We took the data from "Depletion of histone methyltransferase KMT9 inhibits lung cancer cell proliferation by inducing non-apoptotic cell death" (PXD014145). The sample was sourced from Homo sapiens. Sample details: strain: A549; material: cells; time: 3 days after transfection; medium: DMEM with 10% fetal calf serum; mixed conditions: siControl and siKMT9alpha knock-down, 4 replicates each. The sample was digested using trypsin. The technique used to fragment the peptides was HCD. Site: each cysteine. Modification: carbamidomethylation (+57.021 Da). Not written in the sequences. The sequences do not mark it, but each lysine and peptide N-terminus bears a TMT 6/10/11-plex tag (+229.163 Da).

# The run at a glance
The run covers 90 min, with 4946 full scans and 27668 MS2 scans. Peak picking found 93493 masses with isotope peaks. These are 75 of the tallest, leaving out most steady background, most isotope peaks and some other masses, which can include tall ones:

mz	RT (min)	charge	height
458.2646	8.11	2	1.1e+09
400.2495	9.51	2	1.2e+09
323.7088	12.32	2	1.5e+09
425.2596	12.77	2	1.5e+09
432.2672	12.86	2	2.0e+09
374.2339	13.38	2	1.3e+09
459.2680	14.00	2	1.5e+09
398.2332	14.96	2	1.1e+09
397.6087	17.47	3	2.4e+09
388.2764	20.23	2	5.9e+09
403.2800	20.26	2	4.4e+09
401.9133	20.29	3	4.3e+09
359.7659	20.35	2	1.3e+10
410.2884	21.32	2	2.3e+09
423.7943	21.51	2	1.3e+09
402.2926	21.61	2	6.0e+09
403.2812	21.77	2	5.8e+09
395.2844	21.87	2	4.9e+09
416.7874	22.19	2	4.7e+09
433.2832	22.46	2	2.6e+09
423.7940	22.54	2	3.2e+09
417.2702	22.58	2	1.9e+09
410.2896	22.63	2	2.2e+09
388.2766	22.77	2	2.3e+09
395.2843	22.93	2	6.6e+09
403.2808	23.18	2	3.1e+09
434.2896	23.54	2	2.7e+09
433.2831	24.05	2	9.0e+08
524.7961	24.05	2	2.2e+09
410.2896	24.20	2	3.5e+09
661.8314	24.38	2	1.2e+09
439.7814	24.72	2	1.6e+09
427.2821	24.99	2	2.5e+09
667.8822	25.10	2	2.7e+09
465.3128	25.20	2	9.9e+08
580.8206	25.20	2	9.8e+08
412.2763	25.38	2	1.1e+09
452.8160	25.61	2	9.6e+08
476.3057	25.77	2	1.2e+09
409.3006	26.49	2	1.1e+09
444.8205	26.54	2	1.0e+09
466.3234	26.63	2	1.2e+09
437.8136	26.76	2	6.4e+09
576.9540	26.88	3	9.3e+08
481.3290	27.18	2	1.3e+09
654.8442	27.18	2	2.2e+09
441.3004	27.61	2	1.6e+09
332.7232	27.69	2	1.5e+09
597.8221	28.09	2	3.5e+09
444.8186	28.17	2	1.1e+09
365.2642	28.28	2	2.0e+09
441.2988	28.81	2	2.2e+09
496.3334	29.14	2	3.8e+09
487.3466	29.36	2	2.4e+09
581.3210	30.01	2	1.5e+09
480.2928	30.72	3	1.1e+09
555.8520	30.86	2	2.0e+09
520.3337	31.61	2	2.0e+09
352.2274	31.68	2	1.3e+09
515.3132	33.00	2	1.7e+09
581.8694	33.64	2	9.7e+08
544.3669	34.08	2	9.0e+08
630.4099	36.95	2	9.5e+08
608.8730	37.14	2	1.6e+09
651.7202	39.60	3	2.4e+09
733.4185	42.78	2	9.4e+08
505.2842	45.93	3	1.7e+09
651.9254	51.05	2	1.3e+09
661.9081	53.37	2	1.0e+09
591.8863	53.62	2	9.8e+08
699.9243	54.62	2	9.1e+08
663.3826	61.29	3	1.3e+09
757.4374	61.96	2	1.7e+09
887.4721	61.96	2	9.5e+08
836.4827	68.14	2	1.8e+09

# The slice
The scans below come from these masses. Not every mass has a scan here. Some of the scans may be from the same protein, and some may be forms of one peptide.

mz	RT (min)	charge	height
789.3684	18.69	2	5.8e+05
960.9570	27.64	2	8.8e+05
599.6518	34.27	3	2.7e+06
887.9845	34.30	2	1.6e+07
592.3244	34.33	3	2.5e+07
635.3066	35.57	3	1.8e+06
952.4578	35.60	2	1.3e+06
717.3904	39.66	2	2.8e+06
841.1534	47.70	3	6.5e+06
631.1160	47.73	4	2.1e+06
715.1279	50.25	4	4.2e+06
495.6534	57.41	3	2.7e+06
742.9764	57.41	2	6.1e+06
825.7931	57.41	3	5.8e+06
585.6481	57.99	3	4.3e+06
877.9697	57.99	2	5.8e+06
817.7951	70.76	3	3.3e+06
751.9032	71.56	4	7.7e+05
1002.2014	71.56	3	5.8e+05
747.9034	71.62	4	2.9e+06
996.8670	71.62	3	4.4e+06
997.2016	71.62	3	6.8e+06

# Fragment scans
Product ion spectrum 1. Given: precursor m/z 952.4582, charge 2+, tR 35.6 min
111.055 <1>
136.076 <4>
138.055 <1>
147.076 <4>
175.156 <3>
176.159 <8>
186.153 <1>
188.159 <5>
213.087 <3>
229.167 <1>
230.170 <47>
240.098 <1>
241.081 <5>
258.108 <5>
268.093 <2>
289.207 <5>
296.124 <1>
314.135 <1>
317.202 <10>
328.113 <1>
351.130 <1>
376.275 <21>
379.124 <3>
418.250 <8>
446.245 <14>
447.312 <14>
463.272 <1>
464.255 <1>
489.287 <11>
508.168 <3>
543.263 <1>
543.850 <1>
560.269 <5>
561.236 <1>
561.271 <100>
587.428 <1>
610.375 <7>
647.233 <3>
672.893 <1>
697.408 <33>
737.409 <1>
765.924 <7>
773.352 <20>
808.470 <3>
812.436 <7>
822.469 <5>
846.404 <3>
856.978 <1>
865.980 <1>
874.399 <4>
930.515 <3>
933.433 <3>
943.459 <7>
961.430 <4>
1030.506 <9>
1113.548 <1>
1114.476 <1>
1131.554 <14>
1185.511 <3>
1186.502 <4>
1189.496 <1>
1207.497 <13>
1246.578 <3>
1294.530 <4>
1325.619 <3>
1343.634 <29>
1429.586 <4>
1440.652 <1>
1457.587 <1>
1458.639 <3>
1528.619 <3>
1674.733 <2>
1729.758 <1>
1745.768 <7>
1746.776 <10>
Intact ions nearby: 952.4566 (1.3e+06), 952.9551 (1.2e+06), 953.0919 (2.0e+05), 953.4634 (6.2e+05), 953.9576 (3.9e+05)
Interpretation: SEDPDTSMDSYAK
Reliability: 99%
From: Carnitine O-palmitoyltransferase 1, liver isoform (CPT1A, P50416)
Annotated peaks: 136.076 -> Imm-Y; 213.087 -> internal DP; 230.170 -> tag ion; 289.207 -> a1+; 296.124 -> internal PDT-H2O; 314.135 -> internal PDT; 317.202 -> b1+; 328.113 -> internal DPD; 376.275 -> y1+; 418.250 -> a2+; 446.245 -> b2+; 447.312 -> y2+; 543.263 -> b3-H2O+; 561.271 -> b3+; 610.375 -> y3+; 647.233 -> internal PDTSMD; 697.408 -> y4+; 773.352 -> b5+; 812.436 -> y5+; 846.404 -> a6+; 874.399 -> b6+; 933.433 -> a7+; 961.430 -> b7+; 1030.506 -> y7+; 1113.548 -> y8-H2O+; 1131.554 -> y8+; 1189.496 -> b9-H2O+; 1207.497 -> b9+; 1246.578 -> y9+; 1294.530 -> b10+; 1325.619 -> y10-H2O+; 1343.634 -> y10+; 1440.652 -> y11-H2O+; 1457.587 -> b11+; 1528.619 -> b12+

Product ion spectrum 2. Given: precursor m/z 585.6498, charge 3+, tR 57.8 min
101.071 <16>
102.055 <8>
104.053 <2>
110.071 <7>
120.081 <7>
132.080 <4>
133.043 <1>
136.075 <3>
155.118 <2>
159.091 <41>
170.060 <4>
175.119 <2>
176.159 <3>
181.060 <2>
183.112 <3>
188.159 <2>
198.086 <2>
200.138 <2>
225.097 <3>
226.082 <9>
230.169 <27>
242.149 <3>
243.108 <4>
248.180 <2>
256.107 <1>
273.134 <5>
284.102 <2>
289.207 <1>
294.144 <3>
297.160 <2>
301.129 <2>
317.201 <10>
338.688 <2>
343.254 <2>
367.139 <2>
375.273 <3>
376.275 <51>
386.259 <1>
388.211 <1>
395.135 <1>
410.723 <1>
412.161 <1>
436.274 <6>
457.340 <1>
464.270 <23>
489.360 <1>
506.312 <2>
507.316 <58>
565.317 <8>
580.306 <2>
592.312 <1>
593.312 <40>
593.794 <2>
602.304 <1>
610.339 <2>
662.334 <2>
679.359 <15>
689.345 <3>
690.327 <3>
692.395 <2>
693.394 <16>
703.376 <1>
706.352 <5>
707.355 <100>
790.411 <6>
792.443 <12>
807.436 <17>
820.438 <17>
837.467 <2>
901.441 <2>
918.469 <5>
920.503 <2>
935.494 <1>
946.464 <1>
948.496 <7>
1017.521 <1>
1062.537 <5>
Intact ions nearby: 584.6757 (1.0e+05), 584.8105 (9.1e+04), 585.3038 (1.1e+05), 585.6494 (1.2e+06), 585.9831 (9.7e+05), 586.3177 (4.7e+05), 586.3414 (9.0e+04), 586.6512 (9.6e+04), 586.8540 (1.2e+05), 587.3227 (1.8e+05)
Interpretation: SFENIQNWMK
Reliability: 99%
From: Ras-related protein Rab-13 (RAB13, P51153)
Annotated peaks: 101.071 -> Imm-Q; 102.055 -> Imm-E; 104.053 -> Imm-M; 120.081 -> Imm-F; 159.091 -> Imm-W; 230.169 -> tag ion; 242.149 -> internal IQ; 243.108 -> internal QN; 273.134 -> internal NW-CO; 289.207 -> a1+; 301.129 -> internal NW; 317.201 -> b1+; 338.688 -> y3-NH3++; 376.275 -> y1+; 388.211 -> y7+++; 436.274 -> a2+; 464.270 -> b2+; 507.316 -> y2+; 565.317 -> a3+; 593.312 -> b3+; 679.359 -> a4+; 689.345 -> b4-H2O+; 690.327 -> b4-NH3+; 693.394 -> y3+; 707.355 -> b4+; 790.411 -> y4-NH3+; 792.443 -> a5+; 807.436 -> y4+; 820.438 -> b5+; 918.469 -> y5-NH3+; 920.503 -> a6+; 935.494 -> y5+; 948.496 -> b6+; 1062.537 -> b7+

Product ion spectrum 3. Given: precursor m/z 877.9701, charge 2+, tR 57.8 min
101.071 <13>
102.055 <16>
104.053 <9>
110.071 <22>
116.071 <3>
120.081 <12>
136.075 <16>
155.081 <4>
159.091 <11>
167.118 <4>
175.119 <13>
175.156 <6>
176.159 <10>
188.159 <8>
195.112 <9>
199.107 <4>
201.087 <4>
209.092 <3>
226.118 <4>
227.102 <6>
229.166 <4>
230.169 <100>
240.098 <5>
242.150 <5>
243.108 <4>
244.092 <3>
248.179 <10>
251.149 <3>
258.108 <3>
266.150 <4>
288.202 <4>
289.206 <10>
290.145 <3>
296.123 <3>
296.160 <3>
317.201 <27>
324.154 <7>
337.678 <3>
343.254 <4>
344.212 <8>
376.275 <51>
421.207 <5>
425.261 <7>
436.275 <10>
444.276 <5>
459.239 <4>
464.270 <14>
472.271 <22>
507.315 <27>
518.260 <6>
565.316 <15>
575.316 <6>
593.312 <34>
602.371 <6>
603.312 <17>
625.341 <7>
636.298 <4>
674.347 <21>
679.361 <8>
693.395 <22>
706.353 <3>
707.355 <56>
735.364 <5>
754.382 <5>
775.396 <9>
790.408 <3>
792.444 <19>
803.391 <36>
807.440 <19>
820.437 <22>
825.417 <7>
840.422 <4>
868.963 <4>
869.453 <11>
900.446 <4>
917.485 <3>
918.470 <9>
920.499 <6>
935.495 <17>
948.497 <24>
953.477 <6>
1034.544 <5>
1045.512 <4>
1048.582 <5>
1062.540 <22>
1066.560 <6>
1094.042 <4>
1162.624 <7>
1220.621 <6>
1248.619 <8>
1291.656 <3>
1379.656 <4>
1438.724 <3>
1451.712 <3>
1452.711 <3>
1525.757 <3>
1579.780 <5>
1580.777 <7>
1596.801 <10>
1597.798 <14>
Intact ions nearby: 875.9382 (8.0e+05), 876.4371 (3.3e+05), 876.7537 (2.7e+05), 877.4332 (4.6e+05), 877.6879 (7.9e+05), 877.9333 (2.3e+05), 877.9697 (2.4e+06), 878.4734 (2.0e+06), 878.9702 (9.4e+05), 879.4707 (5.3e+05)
Same neutral mass as scan 2, in a different charge state and at about the same time. Recurring here: that scan's b5+, b6+, b7+, y1+, y2+, y3+, y4+ and y5+.
Interpretation: SFENIQNWMK
Reliability: 99%
From: Ras-related protein Rab-13 (RAB13, P51153)
Annotated peaks: 101.071 -> Imm-Q; 102.055 -> Imm-E; 104.053 -> Imm-M; 120.081 -> Imm-F; 159.091 -> Imm-W; 230.169 -> tag ion; 242.150 -> internal IQ; 243.108 -> internal QN; 244.092 -> internal EN; 289.206 -> a1+; 317.201 -> b1+; 376.275 -> y1+; 436.275 -> a2+; 464.270 -> b2+; 507.315 -> y2+; 565.316 -> a3+; 593.312 -> b3+; 679.361 -> a4+; 693.395 -> y3+; 707.355 -> b4+; 790.408 -> y4-NH3+; 792.444 -> a5+; 807.440 -> y4+; 820.437 -> b5+; 868.963 -> p-H2O++; 869.453 -> p-NH3++; 918.470 -> y5-NH3+; 920.499 -> a6+; 935.495 -> y5+; 948.497 -> b6+; 1034.544 -> a7+; 1045.512 -> b7-NH3+; 1048.582 -> y6+; 1062.540 -> b7+; 1162.624 -> y7+; 1220.621 -> a8+; 1248.619 -> b8+; 1291.656 -> y8+; 1379.656 -> b9+; 1438.724 -> y9+

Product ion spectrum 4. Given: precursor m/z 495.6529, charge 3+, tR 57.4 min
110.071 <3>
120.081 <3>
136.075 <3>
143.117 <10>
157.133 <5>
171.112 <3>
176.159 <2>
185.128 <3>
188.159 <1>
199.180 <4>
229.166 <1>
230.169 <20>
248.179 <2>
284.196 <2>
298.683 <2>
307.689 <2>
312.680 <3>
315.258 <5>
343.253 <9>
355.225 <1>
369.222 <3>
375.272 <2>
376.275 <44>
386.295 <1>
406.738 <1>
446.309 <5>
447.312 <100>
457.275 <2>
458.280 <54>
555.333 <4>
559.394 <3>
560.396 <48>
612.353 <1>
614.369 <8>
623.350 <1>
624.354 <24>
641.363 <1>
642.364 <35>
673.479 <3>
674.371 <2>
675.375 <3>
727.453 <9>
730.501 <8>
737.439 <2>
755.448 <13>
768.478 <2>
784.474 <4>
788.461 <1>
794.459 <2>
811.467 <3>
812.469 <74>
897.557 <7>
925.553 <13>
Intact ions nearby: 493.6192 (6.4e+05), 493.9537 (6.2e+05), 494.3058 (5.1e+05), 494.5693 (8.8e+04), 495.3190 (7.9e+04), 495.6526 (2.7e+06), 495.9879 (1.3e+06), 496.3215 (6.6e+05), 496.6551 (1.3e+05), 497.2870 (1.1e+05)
Interpretation: IDPSLGIIAK
Reliability: 99%
From: Carnitine O-palmitoyltransferase 1, liver isoform (CPT1A, P50416)
Annotated peaks: 143.117 -> internal LG-CO; 157.133 -> internal IA-CO; 171.112 -> internal LG; 185.128 -> internal IA; 230.169 -> tag ion; 284.196 -> internal LGI; 315.258 -> a1+; 343.253 -> b1+; 376.275 -> y1+; 447.312 -> y2+; 458.280 -> b2+; 555.333 -> b3+; 560.396 -> y3+; 614.369 -> a4+; 624.354 -> b4-H2O+; 642.364 -> b4+; 673.479 -> y4+; 727.453 -> a5+; 730.501 -> y5+; 737.439 -> b5-H2O+; 755.448 -> b5+; 784.474 -> a6+; 794.459 -> b6-H2O+; 812.469 -> b6+; 897.557 -> a7+; 925.553 -> b7+

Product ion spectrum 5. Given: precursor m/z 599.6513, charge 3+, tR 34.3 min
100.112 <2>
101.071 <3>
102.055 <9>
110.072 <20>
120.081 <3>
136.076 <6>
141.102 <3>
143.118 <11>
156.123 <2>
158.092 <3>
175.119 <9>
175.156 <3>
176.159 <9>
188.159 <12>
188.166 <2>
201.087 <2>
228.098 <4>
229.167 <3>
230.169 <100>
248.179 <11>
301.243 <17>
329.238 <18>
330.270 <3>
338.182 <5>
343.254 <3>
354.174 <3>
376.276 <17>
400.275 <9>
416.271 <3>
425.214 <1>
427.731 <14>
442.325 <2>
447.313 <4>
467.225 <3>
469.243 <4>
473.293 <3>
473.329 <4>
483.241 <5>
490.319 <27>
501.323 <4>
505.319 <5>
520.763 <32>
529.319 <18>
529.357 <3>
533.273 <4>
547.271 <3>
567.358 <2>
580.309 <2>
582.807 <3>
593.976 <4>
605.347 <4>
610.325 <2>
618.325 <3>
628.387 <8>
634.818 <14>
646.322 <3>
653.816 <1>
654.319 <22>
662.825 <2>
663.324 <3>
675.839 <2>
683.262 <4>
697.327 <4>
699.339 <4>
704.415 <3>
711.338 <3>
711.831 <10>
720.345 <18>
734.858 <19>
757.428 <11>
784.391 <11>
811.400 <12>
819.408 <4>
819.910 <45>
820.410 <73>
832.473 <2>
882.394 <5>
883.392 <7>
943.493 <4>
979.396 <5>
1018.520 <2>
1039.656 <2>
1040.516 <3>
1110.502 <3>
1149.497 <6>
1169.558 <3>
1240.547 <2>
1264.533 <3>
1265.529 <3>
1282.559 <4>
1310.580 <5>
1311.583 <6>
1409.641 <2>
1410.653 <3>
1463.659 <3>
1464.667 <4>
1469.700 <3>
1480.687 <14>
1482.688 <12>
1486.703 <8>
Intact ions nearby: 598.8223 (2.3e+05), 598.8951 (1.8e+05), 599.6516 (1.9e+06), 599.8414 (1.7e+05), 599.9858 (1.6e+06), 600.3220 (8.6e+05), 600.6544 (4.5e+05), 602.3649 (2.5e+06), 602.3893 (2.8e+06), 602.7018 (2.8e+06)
Interpretation: VAEVEGEQVDNK and a sodium ion in place of a proton (+21.982 Da), position not fixed by the fragments
Reliability: 90%
From: Mitochondrial proton/calcium exchanger protein (LETM1, O95202)
Annotated peaks: 101.071 -> Imm-Q; 102.055 -> Imm-E; 230.169 -> tag ion; 301.243 -> a1+; 329.238 -> b1+; 376.276 -> y1+; 400.275 -> b2+; 473.293 -> y2-NH3+; 483.241 -> y6-H2O++; 490.319 -> y2+; 501.323 -> a3+; 520.763 -> y7++; 529.319 -> b3+; 593.976 -> p-NH3+++; 605.347 -> y3+; 628.387 -> b4+; 634.818 -> y9++; 699.339 -> y10++; 704.415 -> y4+; 734.858 -> y11++; 757.428 -> b5+; 832.473 -> y5+; 1040.516 -> y7+; 1169.558 -> y8+

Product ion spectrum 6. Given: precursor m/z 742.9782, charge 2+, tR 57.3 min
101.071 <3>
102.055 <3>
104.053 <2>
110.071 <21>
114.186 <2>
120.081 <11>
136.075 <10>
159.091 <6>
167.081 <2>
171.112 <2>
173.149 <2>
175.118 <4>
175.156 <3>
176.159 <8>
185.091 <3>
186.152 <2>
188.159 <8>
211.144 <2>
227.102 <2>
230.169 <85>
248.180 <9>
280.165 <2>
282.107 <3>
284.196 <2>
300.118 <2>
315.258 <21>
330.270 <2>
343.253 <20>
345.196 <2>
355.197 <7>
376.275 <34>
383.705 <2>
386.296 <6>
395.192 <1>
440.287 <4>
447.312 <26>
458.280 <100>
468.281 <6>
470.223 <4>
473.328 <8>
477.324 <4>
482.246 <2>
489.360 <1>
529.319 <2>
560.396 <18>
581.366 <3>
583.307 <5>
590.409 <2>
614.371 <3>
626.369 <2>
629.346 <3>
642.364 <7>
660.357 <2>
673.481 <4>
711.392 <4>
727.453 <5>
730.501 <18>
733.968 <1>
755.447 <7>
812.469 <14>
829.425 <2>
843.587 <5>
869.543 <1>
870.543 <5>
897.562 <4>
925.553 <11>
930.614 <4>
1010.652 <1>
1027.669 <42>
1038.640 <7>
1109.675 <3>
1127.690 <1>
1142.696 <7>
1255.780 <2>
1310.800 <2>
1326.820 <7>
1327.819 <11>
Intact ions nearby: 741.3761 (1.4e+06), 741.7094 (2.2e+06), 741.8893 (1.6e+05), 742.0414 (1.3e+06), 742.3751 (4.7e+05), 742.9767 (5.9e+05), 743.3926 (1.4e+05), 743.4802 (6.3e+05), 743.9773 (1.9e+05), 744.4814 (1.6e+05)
The same neutral mass as scan 4, at another charge and at about the same time. The peaks in common include that scan's b5+, b6+, b7+, y1+, y2+, y3+, y4+ and y5+.
Interpretation: IDPSLGIIAK
Reliability: 99%
From: Carnitine O-palmitoyltransferase 1, liver isoform (CPT1A, P50416)
Annotated peaks: 167.081 -> internal PS-H2O; 171.112 -> internal LG; 185.091 -> internal PS; 230.169 -> tag ion; 282.107 -> internal DPS-H2O; 284.196 -> internal LGI; 300.118 -> internal DPS; 315.258 -> a1+; 343.253 -> b1+; 355.197 -> internal PSLG; 376.275 -> y1+; 447.312 -> y2+; 458.280 -> b2+; 468.281 -> internal PSLGI; 560.396 -> y3+; 581.366 -> internal PSLGII; 614.371 -> a4+; 642.364 -> b4+; 673.481 -> y4+; 727.453 -> a5+; 730.501 -> y5+; 733.968 -> p-H2O++; 755.447 -> b5+; 812.469 -> b6+; 843.587 -> y6+; 897.562 -> a7+; 925.553 -> b7+; 930.614 -> y7+; 1010.652 -> y8-NH3+; 1027.669 -> y8+; 1038.640 -> b8+; 1109.675 -> b9+; 1142.696 -> y9+

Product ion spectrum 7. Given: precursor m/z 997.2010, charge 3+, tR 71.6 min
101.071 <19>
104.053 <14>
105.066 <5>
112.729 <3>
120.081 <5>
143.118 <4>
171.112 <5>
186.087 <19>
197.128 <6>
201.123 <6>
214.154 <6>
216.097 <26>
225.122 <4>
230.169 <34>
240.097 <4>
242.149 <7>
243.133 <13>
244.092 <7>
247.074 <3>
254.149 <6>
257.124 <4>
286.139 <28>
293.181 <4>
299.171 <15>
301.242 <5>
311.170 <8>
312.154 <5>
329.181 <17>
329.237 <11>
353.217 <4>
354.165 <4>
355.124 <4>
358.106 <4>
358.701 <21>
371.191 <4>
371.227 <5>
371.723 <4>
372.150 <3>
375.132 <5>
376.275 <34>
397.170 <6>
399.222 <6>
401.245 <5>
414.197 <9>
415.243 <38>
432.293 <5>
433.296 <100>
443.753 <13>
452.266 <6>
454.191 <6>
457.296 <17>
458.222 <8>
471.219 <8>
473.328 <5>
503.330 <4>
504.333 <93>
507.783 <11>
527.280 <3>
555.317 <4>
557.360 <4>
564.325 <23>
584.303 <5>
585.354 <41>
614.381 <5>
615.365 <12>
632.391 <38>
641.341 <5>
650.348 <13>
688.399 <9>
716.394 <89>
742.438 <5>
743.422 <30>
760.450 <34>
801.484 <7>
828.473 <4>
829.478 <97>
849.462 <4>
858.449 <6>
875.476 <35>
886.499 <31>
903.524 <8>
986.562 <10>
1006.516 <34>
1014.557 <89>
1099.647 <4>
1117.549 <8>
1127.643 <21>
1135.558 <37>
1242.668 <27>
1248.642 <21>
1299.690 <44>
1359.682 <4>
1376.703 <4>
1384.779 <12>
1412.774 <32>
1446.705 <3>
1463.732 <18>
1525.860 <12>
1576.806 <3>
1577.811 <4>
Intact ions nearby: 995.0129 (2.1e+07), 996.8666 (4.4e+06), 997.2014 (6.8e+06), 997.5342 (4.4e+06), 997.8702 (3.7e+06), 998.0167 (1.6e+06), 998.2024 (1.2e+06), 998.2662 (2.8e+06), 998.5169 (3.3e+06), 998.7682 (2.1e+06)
Interpretation: VQQMIGQIDGLISQLEMDQQAGK via the M+1 peak
Reliability: 99%
From: Mitochondrial proton/calcium exchanger protein (LETM1, O95202)
Annotated peaks: 101.071 -> Imm-Q; 104.053 -> Imm-M; 143.118 -> internal IG-CO; 171.112 -> internal IG; 186.087 -> internal GQ; 201.123 -> internal IS; 214.154 -> internal QI-CO; 216.097 -> internal SQ; 225.122 -> internal LE-H2O; 230.169 -> tag ion; 242.149 -> internal QI; 243.133 -> internal LE; 244.092 -> internal DQ; 247.074 -> internal MD; 257.124 -> internal QQ; 286.139 -> internal IDG; 299.171 -> internal IGQ; 301.242 -> a1+; 311.170 -> internal ISQ-H2O; 329.181 -> internal ISQ; 329.237 -> b1+; 371.191 -> internal QLE; 371.227 -> internal GLIS; 372.150 -> internal DQQ; 375.132 -> internal MDQ; 376.275 -> y1+; 399.222 -> internal IDGL; 414.197 -> internal GQID; 433.296 -> y2+; 457.296 -> b2+; 458.222 -> internal SQLE; 504.333 -> y3+; 557.360 -> a3+; 585.354 -> b3+; 614.381 -> y4-H2O+; 615.365 -> y4-NH3+; 632.391 -> y4+; 688.399 -> a4+; 716.394 -> b4+; 743.422 -> y5-NH3+; 760.450 -> y5+; 801.484 -> a5+; 829.478 -> b5+; 858.449 -> y6-NH3+; 875.476 -> y6+; 886.499 -> b6+; 986.562 -> a7+; 1006.516 -> y7+; 1014.557 -> b7+; 1099.647 -> a8+; 1117.549 -> y8-H2O+; 1127.643 -> b8+; 1135.558 -> y8+; 1242.668 -> b9+; 1248.642 -> y9+; 1299.690 -> b10+; 1359.682 -> y10-NH3+; 1376.703 -> y10+; 1384.779 -> a11+; 1412.774 -> b11+; 1446.705 -> y11-NH3+; 1463.732 -> y11+; 1525.860 -> b12+; 1576.806 -> y12+; 1577.811 -> y12+ 13C

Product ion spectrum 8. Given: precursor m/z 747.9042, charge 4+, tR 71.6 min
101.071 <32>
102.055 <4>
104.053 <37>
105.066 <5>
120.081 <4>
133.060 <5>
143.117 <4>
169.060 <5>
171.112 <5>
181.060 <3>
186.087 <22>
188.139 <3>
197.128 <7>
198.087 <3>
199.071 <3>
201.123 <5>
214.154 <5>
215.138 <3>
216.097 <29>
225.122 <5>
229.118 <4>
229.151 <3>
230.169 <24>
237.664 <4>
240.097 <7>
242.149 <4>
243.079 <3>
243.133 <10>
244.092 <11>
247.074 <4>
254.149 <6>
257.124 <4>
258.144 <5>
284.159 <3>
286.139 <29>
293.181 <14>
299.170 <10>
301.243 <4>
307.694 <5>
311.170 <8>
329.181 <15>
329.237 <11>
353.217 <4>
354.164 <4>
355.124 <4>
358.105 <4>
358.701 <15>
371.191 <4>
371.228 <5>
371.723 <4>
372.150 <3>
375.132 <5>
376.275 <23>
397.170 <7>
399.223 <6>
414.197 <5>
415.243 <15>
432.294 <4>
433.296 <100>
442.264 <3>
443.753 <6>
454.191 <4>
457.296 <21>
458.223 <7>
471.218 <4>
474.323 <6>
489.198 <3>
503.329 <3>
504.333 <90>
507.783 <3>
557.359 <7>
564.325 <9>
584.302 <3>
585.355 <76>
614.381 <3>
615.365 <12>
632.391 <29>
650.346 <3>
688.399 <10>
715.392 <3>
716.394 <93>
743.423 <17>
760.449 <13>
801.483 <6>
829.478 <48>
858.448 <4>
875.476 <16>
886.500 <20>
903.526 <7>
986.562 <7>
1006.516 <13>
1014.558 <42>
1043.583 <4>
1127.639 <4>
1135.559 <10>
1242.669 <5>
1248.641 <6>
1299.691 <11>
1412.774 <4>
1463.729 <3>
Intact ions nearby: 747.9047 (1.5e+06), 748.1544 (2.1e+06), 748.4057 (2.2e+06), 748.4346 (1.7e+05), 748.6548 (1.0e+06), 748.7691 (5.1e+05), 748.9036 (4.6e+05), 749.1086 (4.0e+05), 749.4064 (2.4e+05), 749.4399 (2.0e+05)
Interpretation: VQQMIGQIDGLISQLEMDQQAGK
Reliability: 99%
From: Mitochondrial proton/calcium exchanger protein (LETM1, O95202)
Annotated peaks: 101.071 -> Imm-Q; 102.055 -> Imm-E; 104.053 -> Imm-M; 143.117 -> internal IG-CO; 171.112 -> internal IG; 186.087 -> internal GQ; 198.087 -> internal SQ-H2O; 201.123 -> internal IS; 214.154 -> internal QI-CO; 215.138 -> internal LE-CO; 216.097 -> internal SQ; 225.122 -> internal LE-H2O; 229.118 -> internal ID; 230.169 -> tag ion; 242.149 -> internal QI; 243.133 -> internal LE; 244.092 -> internal DQ; 247.074 -> internal MD; 257.124 -> internal QQ; 286.139 -> internal IDG; 299.170 -> internal IGQ; 301.243 -> a1+; 311.170 -> internal ISQ-H2O; 329.181 -> internal ISQ; 329.237 -> b1+; 371.191 -> internal QLE; 371.228 -> internal GLIS; 372.150 -> internal DQQ; 375.132 -> internal MDQ; 376.275 -> y1+; 399.223 -> internal IDGL; 414.197 -> internal GQID; 433.296 -> y2+; 442.264 -> internal LISQ; 457.296 -> b2+; 458.223 -> internal SQLE; 489.198 -> internal LEMD; 504.333 -> y3+; 557.359 -> a3+; 585.355 -> b3+; 614.381 -> y4-H2O+; 615.365 -> y4-NH3+; 632.391 -> y4+; 688.399 -> a4+; 716.394 -> b4+; 743.423 -> y5-NH3+; 760.449 -> y5+; 801.483 -> a5+; 829.478 -> b5+; 858.448 -> y6-NH3+; 875.476 -> y6+; 886.500 -> b6+; 986.562 -> a7+; 1006.516 -> y7+; 1014.558 -> b7+; 1127.639 -> b8+; 1135.559 -> y8+; 1242.669 -> b9+; 1248.641 -> y9+; 1299.691 -> b10+; 1412.774 -> b11+; 1463.729 -> y11+

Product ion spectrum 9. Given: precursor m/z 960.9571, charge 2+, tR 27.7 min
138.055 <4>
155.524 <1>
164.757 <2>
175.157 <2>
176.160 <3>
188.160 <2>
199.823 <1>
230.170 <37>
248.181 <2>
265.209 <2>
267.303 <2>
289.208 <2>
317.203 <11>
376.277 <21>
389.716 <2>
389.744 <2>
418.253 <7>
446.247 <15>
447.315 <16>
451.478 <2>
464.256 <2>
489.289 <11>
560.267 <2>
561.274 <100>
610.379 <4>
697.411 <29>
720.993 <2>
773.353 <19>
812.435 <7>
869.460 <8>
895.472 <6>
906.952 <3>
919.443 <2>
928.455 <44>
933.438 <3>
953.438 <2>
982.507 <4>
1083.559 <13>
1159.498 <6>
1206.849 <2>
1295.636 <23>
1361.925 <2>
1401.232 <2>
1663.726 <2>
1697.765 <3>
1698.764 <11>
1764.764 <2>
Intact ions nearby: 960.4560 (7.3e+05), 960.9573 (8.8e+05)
Interpretation: SEDPDTSM[+15.9949]DSYAK via the M+1 peak
Reliability: 99%
From: Carnitine O-palmitoyltransferase 1, liver isoform (CPT1A, P50416)
Annotated peaks: 230.170 -> tag ion; 289.208 -> a1+; 317.203 -> b1+; 376.277 -> y1+; 418.253 -> a2+; 446.247 -> b2+; 447.315 -> y2+; 561.274 -> b3+; 610.379 -> y3+; 697.411 -> y4+; 773.353 -> b5+; 812.435 -> y5+; 895.472 -> y6-CH4SO+; 928.455 -> p-CH4SO++; 982.507 -> y7-CH4SO+; 1083.559 -> y8-CH4SO+; 1159.498 -> b9-CH4SO+; 1295.636 -> y10-CH4SO+

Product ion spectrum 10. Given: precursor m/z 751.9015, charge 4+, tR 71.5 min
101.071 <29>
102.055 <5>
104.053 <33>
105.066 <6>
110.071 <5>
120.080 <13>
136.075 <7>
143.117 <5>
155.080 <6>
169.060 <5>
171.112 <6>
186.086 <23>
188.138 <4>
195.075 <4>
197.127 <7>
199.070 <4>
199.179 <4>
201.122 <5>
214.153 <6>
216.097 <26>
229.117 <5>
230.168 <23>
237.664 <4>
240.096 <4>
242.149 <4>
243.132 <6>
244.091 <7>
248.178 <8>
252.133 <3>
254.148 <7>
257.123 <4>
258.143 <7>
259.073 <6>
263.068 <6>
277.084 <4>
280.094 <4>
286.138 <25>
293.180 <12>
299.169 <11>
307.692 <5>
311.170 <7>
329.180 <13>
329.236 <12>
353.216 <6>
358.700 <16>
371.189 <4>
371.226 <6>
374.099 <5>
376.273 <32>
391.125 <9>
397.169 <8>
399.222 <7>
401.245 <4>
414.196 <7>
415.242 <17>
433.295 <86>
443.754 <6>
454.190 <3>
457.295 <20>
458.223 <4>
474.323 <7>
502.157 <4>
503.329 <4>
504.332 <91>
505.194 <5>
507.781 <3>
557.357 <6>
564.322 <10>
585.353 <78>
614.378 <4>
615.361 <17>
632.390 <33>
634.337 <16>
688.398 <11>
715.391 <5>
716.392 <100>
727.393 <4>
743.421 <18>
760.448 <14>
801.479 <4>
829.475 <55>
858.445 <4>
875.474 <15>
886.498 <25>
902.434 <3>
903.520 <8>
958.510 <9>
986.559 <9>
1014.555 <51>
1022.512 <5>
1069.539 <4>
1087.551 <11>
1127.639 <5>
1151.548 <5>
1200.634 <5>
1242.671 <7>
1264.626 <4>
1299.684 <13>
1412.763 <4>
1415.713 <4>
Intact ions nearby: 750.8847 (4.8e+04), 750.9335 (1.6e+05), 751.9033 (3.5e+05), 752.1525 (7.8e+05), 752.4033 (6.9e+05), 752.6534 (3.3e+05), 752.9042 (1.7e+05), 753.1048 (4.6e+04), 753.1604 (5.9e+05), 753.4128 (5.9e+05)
Against scan 8, this peptide measures about 15.99 Da heavier. Recurring here: scan 8's b10+, b11+, y1+, y2+, y3+, y4+, y5+ and y6+. Shifted by that mass: scan 8's y7+ to 1022.512, y8+ to 1151.548, y9+ to 1264.626.
Interpretation: VQQMIGQIDGLISQLEM[+15.9949]DQQAGK
Reliability: 99%
From: Mitochondrial proton/calcium exchanger protein (LETM1, O95202)
Annotated peaks: 101.071 -> Imm-Q; 102.055 -> Imm-E; 104.053 -> Imm-M; 143.117 -> internal IG-CO; 171.112 -> internal IG; 186.086 -> internal GQ; 201.122 -> internal IS; 214.153 -> internal QI-CO; 216.097 -> internal SQ; 229.117 -> internal ID; 230.168 -> tag ion; 242.149 -> internal QI; 243.132 -> internal LE; 244.091 -> internal DQ; 257.123 -> internal QQ; 259.073 -> internal EM[+15.9949]-H2O; 263.068 -> internal M[+15.9949]D; 277.084 -> internal EM[+15.9949]; 286.138 -> internal IDG; 299.169 -> internal IGQ; 311.170 -> internal ISQ-H2O; 329.180 -> internal ISQ; 329.236 -> b1+; 371.189 -> internal QLE; 371.226 -> internal GLIS; 376.273 -> y1+; 391.125 -> internal M[+15.9949]DQ; 399.222 -> internal IDGL; 414.196 -> internal GQID; 433.295 -> y2+; 457.295 -> b2+; 458.223 -> internal SQLE; 504.332 -> y3+; 505.194 -> internal LEM[+15.9949]D; 557.357 -> a3+; 585.353 -> b3+; 614.378 -> y4-H2O+; 615.361 -> y4-NH3+; 632.390 -> y4+; 688.398 -> a4+; 716.392 -> b4+; 743.421 -> y5-NH3+; 760.448 -> y5+; 801.479 -> a5+; 829.475 -> b5+; 858.445 -> y6-NH3+; 875.474 -> y6+; 886.498 -> b6+; 958.510 -> y7-CH4SO+; 986.559 -> a7+; 1014.555 -> b7+; 1022.512 -> y7+; 1087.551 -> y8-CH4SO+; 1127.639 -> b8+; 1151.548 -> y8+; 1200.634 -> y9-CH4SO+; 1242.671 -> b9+; 1264.626 -> y9+; 1299.684 -> b10+; 1412.763 -> b11+

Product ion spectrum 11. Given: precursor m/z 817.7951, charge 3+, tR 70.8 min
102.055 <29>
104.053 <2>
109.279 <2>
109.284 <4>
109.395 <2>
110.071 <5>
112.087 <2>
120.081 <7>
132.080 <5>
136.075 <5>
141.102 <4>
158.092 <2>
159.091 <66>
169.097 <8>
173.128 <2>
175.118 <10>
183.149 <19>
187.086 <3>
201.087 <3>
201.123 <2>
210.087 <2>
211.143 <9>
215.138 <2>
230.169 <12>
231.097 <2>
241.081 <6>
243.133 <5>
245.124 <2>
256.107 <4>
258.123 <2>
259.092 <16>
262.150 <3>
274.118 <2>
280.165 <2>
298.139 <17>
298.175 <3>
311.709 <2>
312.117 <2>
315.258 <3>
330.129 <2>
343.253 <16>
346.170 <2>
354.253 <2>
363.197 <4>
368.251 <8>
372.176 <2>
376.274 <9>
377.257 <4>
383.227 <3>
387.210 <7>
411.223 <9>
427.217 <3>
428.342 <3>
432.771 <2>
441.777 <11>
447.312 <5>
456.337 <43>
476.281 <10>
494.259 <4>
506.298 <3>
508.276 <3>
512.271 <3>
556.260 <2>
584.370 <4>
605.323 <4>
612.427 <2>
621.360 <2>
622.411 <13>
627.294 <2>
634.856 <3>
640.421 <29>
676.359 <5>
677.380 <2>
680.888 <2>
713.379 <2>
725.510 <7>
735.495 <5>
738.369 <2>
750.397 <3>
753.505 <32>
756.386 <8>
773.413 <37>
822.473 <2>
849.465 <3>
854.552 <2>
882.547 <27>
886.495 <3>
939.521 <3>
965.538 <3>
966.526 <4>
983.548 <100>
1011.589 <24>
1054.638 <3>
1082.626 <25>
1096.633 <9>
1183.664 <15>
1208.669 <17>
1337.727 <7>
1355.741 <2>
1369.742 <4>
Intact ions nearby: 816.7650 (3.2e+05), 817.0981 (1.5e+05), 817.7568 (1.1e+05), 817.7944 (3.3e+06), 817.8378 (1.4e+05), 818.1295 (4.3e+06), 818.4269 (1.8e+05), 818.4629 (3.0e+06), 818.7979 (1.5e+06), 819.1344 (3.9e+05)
Interpretation: LLPSIEEAWSLPIPAELTSR
Reliability: 99%
From: Lysine-specific demethylase 6A (KDM6A, O15550) (or a close relative)
Annotated peaks: 102.055 -> Imm-E; 112.087 -> Imm-R-NH3; 141.102 -> internal PA-CO; 158.092 -> y1-NH3+; 159.091 -> Imm-W; 169.097 -> internal PA; 173.128 -> internal SI-CO; 175.118 -> y1+; 183.149 -> internal LP-CO; 201.087 -> internal EA; 201.123 -> internal SI; 211.143 -> internal LP; 215.138 -> internal LT; 230.169 -> tag ion; 231.097 -> internal EE-CO; 241.081 -> internal EE-H2O; 243.133 -> internal IE; 245.124 -> y2-NH3+; 256.107 -> internal WS-H2O; 258.123 -> internal AW; 259.092 -> internal EE; 262.150 -> y2+; 274.118 -> internal WS; 280.165 -> internal LPS-H2O; 298.139 -> internal PAE; 298.175 -> internal LPS; 312.117 -> internal EEA-H2O; 315.258 -> a1+; 330.129 -> internal EEA; 343.253 -> b1+; 346.170 -> y3-NH3+; 363.197 -> y3+; 372.176 -> internal IEE; 387.210 -> y7++; 411.223 -> internal IPAE; 427.217 -> internal PSIE; 428.342 -> a2+; 456.337 -> b2+; 476.281 -> y4+; 508.276 -> internal PIPAE; 512.271 -> internal PAELT; 556.260 -> internal PSIEE; 605.323 -> y5+; 612.427 -> a4+; 621.360 -> internal PIPAEL; 622.411 -> b4-H2O+; 627.294 -> internal PSIEEA; 640.421 -> b4+; 676.359 -> y6+; 725.510 -> a5+; 735.495 -> b5-H2O+; 753.505 -> b5+; 756.386 -> y7-NH3+; 773.413 -> y7+; 854.552 -> a6+; 882.547 -> b6+; 886.495 -> y8+; 965.538 -> y9-H2O+; 966.526 -> y9-NH3+; 983.548 -> y9+; 1011.589 -> b7+; 1082.626 -> b8+; 1096.633 -> y10+; 1183.664 -> y11+; 1337.727 -> b10-H2O+; 1355.741 -> b10+; 1369.742 -> y12+

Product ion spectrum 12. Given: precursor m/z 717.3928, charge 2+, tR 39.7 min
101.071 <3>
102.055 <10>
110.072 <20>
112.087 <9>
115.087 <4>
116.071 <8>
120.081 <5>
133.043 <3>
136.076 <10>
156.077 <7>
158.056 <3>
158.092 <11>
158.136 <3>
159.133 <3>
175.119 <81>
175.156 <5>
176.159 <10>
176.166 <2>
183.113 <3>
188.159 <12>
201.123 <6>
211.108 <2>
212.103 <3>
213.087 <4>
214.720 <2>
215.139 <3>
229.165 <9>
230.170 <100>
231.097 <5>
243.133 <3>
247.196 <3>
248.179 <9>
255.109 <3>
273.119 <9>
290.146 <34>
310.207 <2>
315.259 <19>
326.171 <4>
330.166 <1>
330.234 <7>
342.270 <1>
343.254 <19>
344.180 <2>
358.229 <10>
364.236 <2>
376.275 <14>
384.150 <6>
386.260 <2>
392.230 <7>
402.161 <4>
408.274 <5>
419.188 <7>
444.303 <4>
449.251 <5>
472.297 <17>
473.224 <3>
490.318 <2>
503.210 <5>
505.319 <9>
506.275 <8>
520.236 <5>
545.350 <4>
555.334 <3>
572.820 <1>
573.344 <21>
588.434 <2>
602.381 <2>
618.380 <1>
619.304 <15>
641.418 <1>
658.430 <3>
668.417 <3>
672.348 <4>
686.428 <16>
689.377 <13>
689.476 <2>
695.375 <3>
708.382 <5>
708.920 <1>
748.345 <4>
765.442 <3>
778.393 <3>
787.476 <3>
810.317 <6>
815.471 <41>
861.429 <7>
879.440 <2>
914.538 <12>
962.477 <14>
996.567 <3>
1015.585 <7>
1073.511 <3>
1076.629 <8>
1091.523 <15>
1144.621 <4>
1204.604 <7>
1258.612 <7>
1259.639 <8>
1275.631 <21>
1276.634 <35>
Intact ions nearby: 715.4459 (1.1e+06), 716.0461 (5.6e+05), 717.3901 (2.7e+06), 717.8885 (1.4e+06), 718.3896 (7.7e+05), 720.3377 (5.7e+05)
Interpretation: GMRALGVTEDR
Reliability: 45%
From: Mitochondrial proton/calcium exchanger protein (LETM1, O95202), if the peptide is right
Annotated peaks: 102.055 -> Imm-E; 112.087 -> Imm-R-NH3; 158.092 -> y1-NH3+; 175.119 -> y1+; 230.170 -> tag ion; 273.119 -> y2-NH3+; 290.146 -> y2+; 330.166 -> internal VTE; 402.161 -> y3-NH3+; 419.188 -> y3+; 503.210 -> y4-NH3+; 520.236 -> y4+; 572.820 -> b9++; 619.304 -> y5+; 708.382 -> p-H2O++; 787.476 -> a6+; 815.471 -> b6+; 914.538 -> b7+; 1015.585 -> b8+; 1144.621 -> b9+; 1259.639 -> b10+

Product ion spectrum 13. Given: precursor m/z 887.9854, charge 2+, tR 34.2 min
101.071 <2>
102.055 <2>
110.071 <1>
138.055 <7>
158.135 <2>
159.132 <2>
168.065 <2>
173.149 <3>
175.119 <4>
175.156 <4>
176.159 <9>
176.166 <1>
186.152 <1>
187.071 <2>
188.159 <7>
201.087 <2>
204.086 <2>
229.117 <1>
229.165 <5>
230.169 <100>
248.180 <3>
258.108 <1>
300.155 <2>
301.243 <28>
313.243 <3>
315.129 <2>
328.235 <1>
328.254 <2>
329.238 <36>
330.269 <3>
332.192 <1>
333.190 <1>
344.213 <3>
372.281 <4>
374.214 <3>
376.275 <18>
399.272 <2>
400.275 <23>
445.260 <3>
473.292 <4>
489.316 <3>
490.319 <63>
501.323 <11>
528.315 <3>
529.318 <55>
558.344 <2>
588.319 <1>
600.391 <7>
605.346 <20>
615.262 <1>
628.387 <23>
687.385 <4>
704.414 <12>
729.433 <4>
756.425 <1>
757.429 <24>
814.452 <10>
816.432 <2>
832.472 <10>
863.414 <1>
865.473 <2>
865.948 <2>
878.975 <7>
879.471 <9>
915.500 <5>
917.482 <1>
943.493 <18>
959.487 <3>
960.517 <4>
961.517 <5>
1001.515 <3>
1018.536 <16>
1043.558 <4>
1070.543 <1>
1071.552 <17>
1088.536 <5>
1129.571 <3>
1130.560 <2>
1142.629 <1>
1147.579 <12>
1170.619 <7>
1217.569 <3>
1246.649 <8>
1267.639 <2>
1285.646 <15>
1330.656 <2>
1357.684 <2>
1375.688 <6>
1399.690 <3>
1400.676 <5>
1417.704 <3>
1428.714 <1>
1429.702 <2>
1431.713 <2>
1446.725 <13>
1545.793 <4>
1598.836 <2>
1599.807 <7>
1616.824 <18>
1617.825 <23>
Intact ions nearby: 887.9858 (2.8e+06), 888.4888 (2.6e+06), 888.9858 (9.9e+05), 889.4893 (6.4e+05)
Relative to scan 5, this peptide measures about 21.98 Da lighter. The peaks in common include that scan's b3+, b4+, b5+, y1+, y2+, y3+, y4+ and y5+. Moved by the same mass: scan 5's y7+ to 1018.536, y8+ to 1147.579.
Interpretation: VAEVEGEQVDNK
Reliability: 99%
From: Mitochondrial proton/calcium exchanger protein (LETM1, O95202)
Annotated peaks: 101.071 -> Imm-Q; 102.055 -> Imm-E; 187.071 -> internal EG; 201.087 -> internal AE; 229.117 -> internal EV; 230.169 -> tag ion; 258.108 -> internal EQ; 300.155 -> internal AEV; 301.243 -> a1+; 315.129 -> internal GEQ; 329.238 -> b1+; 372.281 -> a2+; 376.275 -> y1+; 400.275 -> b2+; 473.292 -> y2-NH3+; 490.319 -> y2+; 501.323 -> a3+; 529.318 -> b3+; 588.319 -> y3-NH3+; 600.391 -> a4+; 605.346 -> y3+; 628.387 -> b4+; 687.385 -> y4-NH3+; 704.414 -> y4+; 729.433 -> a5+; 757.429 -> b5+; 814.452 -> b6+; 832.472 -> y5+; 878.975 -> p-H2O++; 879.471 -> p-NH3++; 915.500 -> a7+; 943.493 -> b7+; 961.517 -> y6+; 1001.515 -> y7-NH3+; 1018.536 -> y7+; 1043.558 -> a8+; 1071.552 -> b8+; 1129.571 -> y8-H2O+; 1130.560 -> y8-NH3+; 1142.629 -> a9+; 1147.579 -> y8+; 1170.619 -> b9+; 1246.649 -> y9+; 1267.639 -> b10-H2O+; 1285.646 -> b10+; 1357.684 -> y10-H2O+; 1375.688 -> y10+; 1399.690 -> b11+; 1428.714 -> y11-H2O+; 1429.702 -> y11-NH3+; 1446.725 -> y11+

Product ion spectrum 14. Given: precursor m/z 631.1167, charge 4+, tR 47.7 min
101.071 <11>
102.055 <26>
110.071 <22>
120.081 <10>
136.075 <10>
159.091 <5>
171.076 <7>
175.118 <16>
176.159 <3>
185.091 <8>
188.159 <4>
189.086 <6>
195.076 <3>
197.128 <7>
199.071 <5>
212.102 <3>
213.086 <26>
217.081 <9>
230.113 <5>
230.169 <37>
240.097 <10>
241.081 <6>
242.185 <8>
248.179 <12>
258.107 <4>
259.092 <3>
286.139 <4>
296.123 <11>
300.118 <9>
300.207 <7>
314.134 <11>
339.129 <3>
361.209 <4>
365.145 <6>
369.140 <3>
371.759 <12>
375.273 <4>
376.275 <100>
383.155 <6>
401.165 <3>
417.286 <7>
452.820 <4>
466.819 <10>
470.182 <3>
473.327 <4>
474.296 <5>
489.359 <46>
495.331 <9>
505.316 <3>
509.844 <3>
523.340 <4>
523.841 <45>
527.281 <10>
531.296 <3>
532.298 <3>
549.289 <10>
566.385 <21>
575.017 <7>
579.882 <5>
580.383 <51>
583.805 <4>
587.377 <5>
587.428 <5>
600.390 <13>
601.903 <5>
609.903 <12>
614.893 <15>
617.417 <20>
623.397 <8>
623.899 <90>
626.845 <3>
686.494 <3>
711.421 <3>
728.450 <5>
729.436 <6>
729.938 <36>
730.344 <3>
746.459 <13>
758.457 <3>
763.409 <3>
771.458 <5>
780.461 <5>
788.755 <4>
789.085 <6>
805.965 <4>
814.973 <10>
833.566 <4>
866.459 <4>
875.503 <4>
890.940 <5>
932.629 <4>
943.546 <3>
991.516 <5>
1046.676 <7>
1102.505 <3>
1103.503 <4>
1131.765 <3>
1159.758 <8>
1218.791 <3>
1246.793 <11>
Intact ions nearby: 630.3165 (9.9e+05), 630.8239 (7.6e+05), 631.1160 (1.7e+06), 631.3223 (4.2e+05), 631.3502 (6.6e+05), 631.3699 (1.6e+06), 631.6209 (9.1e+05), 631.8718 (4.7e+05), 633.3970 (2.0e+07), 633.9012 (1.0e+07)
Interpretation: KVFVGGLSPDTSEEQIK
Reliability: 99%
From: Heterogeneous nuclear ribonucleoprotein D-like (HNRNPDL, O14979)
Annotated peaks: 101.071 -> Imm-Q; 102.055 -> Imm-E; 120.081 -> Imm-F; 171.076 -> internal TS-H2O; 185.091 -> internal SP; 189.086 -> internal TS; 199.071 -> internal DT-H2O; 213.086 -> internal PD; 217.081 -> internal DT; 230.113 -> internal EQ-CO; 230.169 -> tag ion; 240.097 -> internal EQ-H2O; 241.081 -> internal EE-H2O; 258.107 -> internal EQ; 259.092 -> internal EE; 296.123 -> internal PDT-H2O; 300.118 -> internal SPD; 314.134 -> internal PDT; 376.275 -> y1+; 401.165 -> internal SPDT; 417.286 -> b3++; 466.819 -> b4++; 489.359 -> y2+; 495.331 -> b5++; 523.841 -> b6++; 532.298 -> y7++; 580.383 -> b7++; 587.428 -> b1+; 600.390 -> y3-NH3+; 614.893 -> b8-H2O++; 617.417 -> y3+; 623.899 -> b8++; 686.494 -> b2+; 728.450 -> y4-H2O+; 729.436 -> y4-NH3+; 729.938 -> b10++; 746.459 -> y4+; 771.458 -> b11-H2O++; 780.461 -> b11++; 814.973 -> b12-H2O++; 833.566 -> b3+; 875.503 -> y5+; 932.629 -> b4+; 1046.676 -> b6+; 1131.765 -> a7+; 1159.758 -> b7+; 1218.791 -> a8+; 1246.793 -> b8+

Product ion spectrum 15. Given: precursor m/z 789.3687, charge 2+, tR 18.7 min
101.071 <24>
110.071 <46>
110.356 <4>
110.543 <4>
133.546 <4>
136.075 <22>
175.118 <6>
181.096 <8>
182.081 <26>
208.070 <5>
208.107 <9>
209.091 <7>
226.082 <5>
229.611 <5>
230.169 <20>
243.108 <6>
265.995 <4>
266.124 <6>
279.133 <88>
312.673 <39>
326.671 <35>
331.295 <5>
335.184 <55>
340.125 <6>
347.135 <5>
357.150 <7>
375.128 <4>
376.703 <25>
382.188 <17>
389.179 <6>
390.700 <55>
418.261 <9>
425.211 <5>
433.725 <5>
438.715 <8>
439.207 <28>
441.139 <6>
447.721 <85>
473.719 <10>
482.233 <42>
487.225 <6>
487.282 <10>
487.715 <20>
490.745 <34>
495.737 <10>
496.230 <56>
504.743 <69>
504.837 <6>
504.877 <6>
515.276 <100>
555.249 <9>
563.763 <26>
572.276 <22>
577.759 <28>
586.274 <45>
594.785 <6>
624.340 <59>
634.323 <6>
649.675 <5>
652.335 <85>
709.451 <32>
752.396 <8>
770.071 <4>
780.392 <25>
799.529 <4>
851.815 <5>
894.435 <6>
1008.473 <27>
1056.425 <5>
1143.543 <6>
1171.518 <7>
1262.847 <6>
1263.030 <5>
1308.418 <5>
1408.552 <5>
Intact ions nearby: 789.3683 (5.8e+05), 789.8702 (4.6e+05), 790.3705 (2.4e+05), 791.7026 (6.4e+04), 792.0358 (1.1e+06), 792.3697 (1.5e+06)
Interpretation: GGGNHQNNYQPY
Reliability: 99%
From: Heterogeneous nuclear ribonucleoprotein D-like (HNRNPDL, O14979)
Annotated peaks: 101.071 -> Imm-Q; 110.071 -> Imm-H; 136.075 -> Imm-Y; 182.081 -> y1+; 230.169 -> tag ion; 243.108 -> internal QN; 266.124 -> internal HQ; 279.133 -> y2+; 357.150 -> internal QNN; 382.188 -> b6-NH3++; 389.179 -> y3-H2O+; 390.700 -> b6++; 438.715 -> b7-H2O++; 439.207 -> b7-NH3++; 447.721 -> b7++; 487.282 -> a4+; 495.737 -> b8-H2O++; 496.230 -> b8-NH3++; 504.743 -> b8++; 515.276 -> b4+; 577.759 -> b9-NH3++; 586.274 -> b9++; 624.340 -> a5+; 634.323 -> b5-H2O+; 652.335 -> b5+; 752.396 -> a6+; 780.392 -> b6+; 894.435 -> b7+; 1008.473 -> b8+

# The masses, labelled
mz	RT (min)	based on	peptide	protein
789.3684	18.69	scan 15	GGGNHQNNYQPY	HNRNPDL
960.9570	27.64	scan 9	SEDPDTSM[+15.9949]DSYAK via the M+1 peak	CPT1A
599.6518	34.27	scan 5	VAEVEGEQVDNK, carrying a sodium ion in place of a proton (+21.982 Da) at an undetermined site	LETM1
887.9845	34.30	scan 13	VAEVEGEQVDNK	LETM1
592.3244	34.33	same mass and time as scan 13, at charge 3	VAEVEGEQVDNK	LETM1
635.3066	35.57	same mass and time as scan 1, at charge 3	SEDPDTSMDSYAK	CPT1A
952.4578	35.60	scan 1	SEDPDTSMDSYAK	CPT1A
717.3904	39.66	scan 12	GMRALGVTEDR (only a guess)	LETM1, if the peptide is right
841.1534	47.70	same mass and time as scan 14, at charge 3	KVFVGGLSPDTSEEQIK	HNRNPDL
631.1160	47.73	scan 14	KVFVGGLSPDTSEEQIK	HNRNPDL
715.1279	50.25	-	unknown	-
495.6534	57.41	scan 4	IDPSLGIIAK	CPT1A
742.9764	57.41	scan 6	IDPSLGIIAK	CPT1A
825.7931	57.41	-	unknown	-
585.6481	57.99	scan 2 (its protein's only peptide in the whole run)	SFENIQNWMK	RAB13 (rests on one peptide)
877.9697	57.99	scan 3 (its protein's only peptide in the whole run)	SFENIQNWMK	RAB13 (rests on one peptide)
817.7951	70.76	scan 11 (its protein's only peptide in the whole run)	LLPSIEEAWSLPIPAELTSR	KDM6A (or a close relative) (rests on one peptide)
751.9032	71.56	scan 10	VQQMIGQIDGLISQLEM[+15.9949]DQQAGK	LETM1
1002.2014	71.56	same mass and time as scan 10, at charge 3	VQQMIGQIDGLISQLEM[+15.9949]DQQAGK	LETM1
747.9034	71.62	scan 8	VQQMIGQIDGLISQLEMDQQAGK	LETM1
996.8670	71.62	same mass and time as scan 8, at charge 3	VQQMIGQIDGLISQLEMDQQAGK	LETM1
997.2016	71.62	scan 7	VQQMIGQIDGLISQLEMDQQAGK via the M+1 peak	LETM1

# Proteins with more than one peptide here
- Scans 1, 4, 6 and 9: 2 peptides of Carnitine O-palmitoyltransferase 1, liver isoform (CPT1A, P50416). These scans cover residues 77-86 and 429-441 of its 773 residues.
- Scans 5, 7, 8, 10 and 13: 2 peptides of Mitochondrial proton/calcium exchanger protein (LETM1, O95202). These scans cover residues 452-463 and 612-634 of its 739 residues. Scan 12 may belong here too.
- Scans 14 and 15: 2 peptides of Heterogeneous nuclear ribonucleoprotein D-like (HNRNPDL, O14979). These scans cover residues 234-250 and 409-420 of its 420 residues.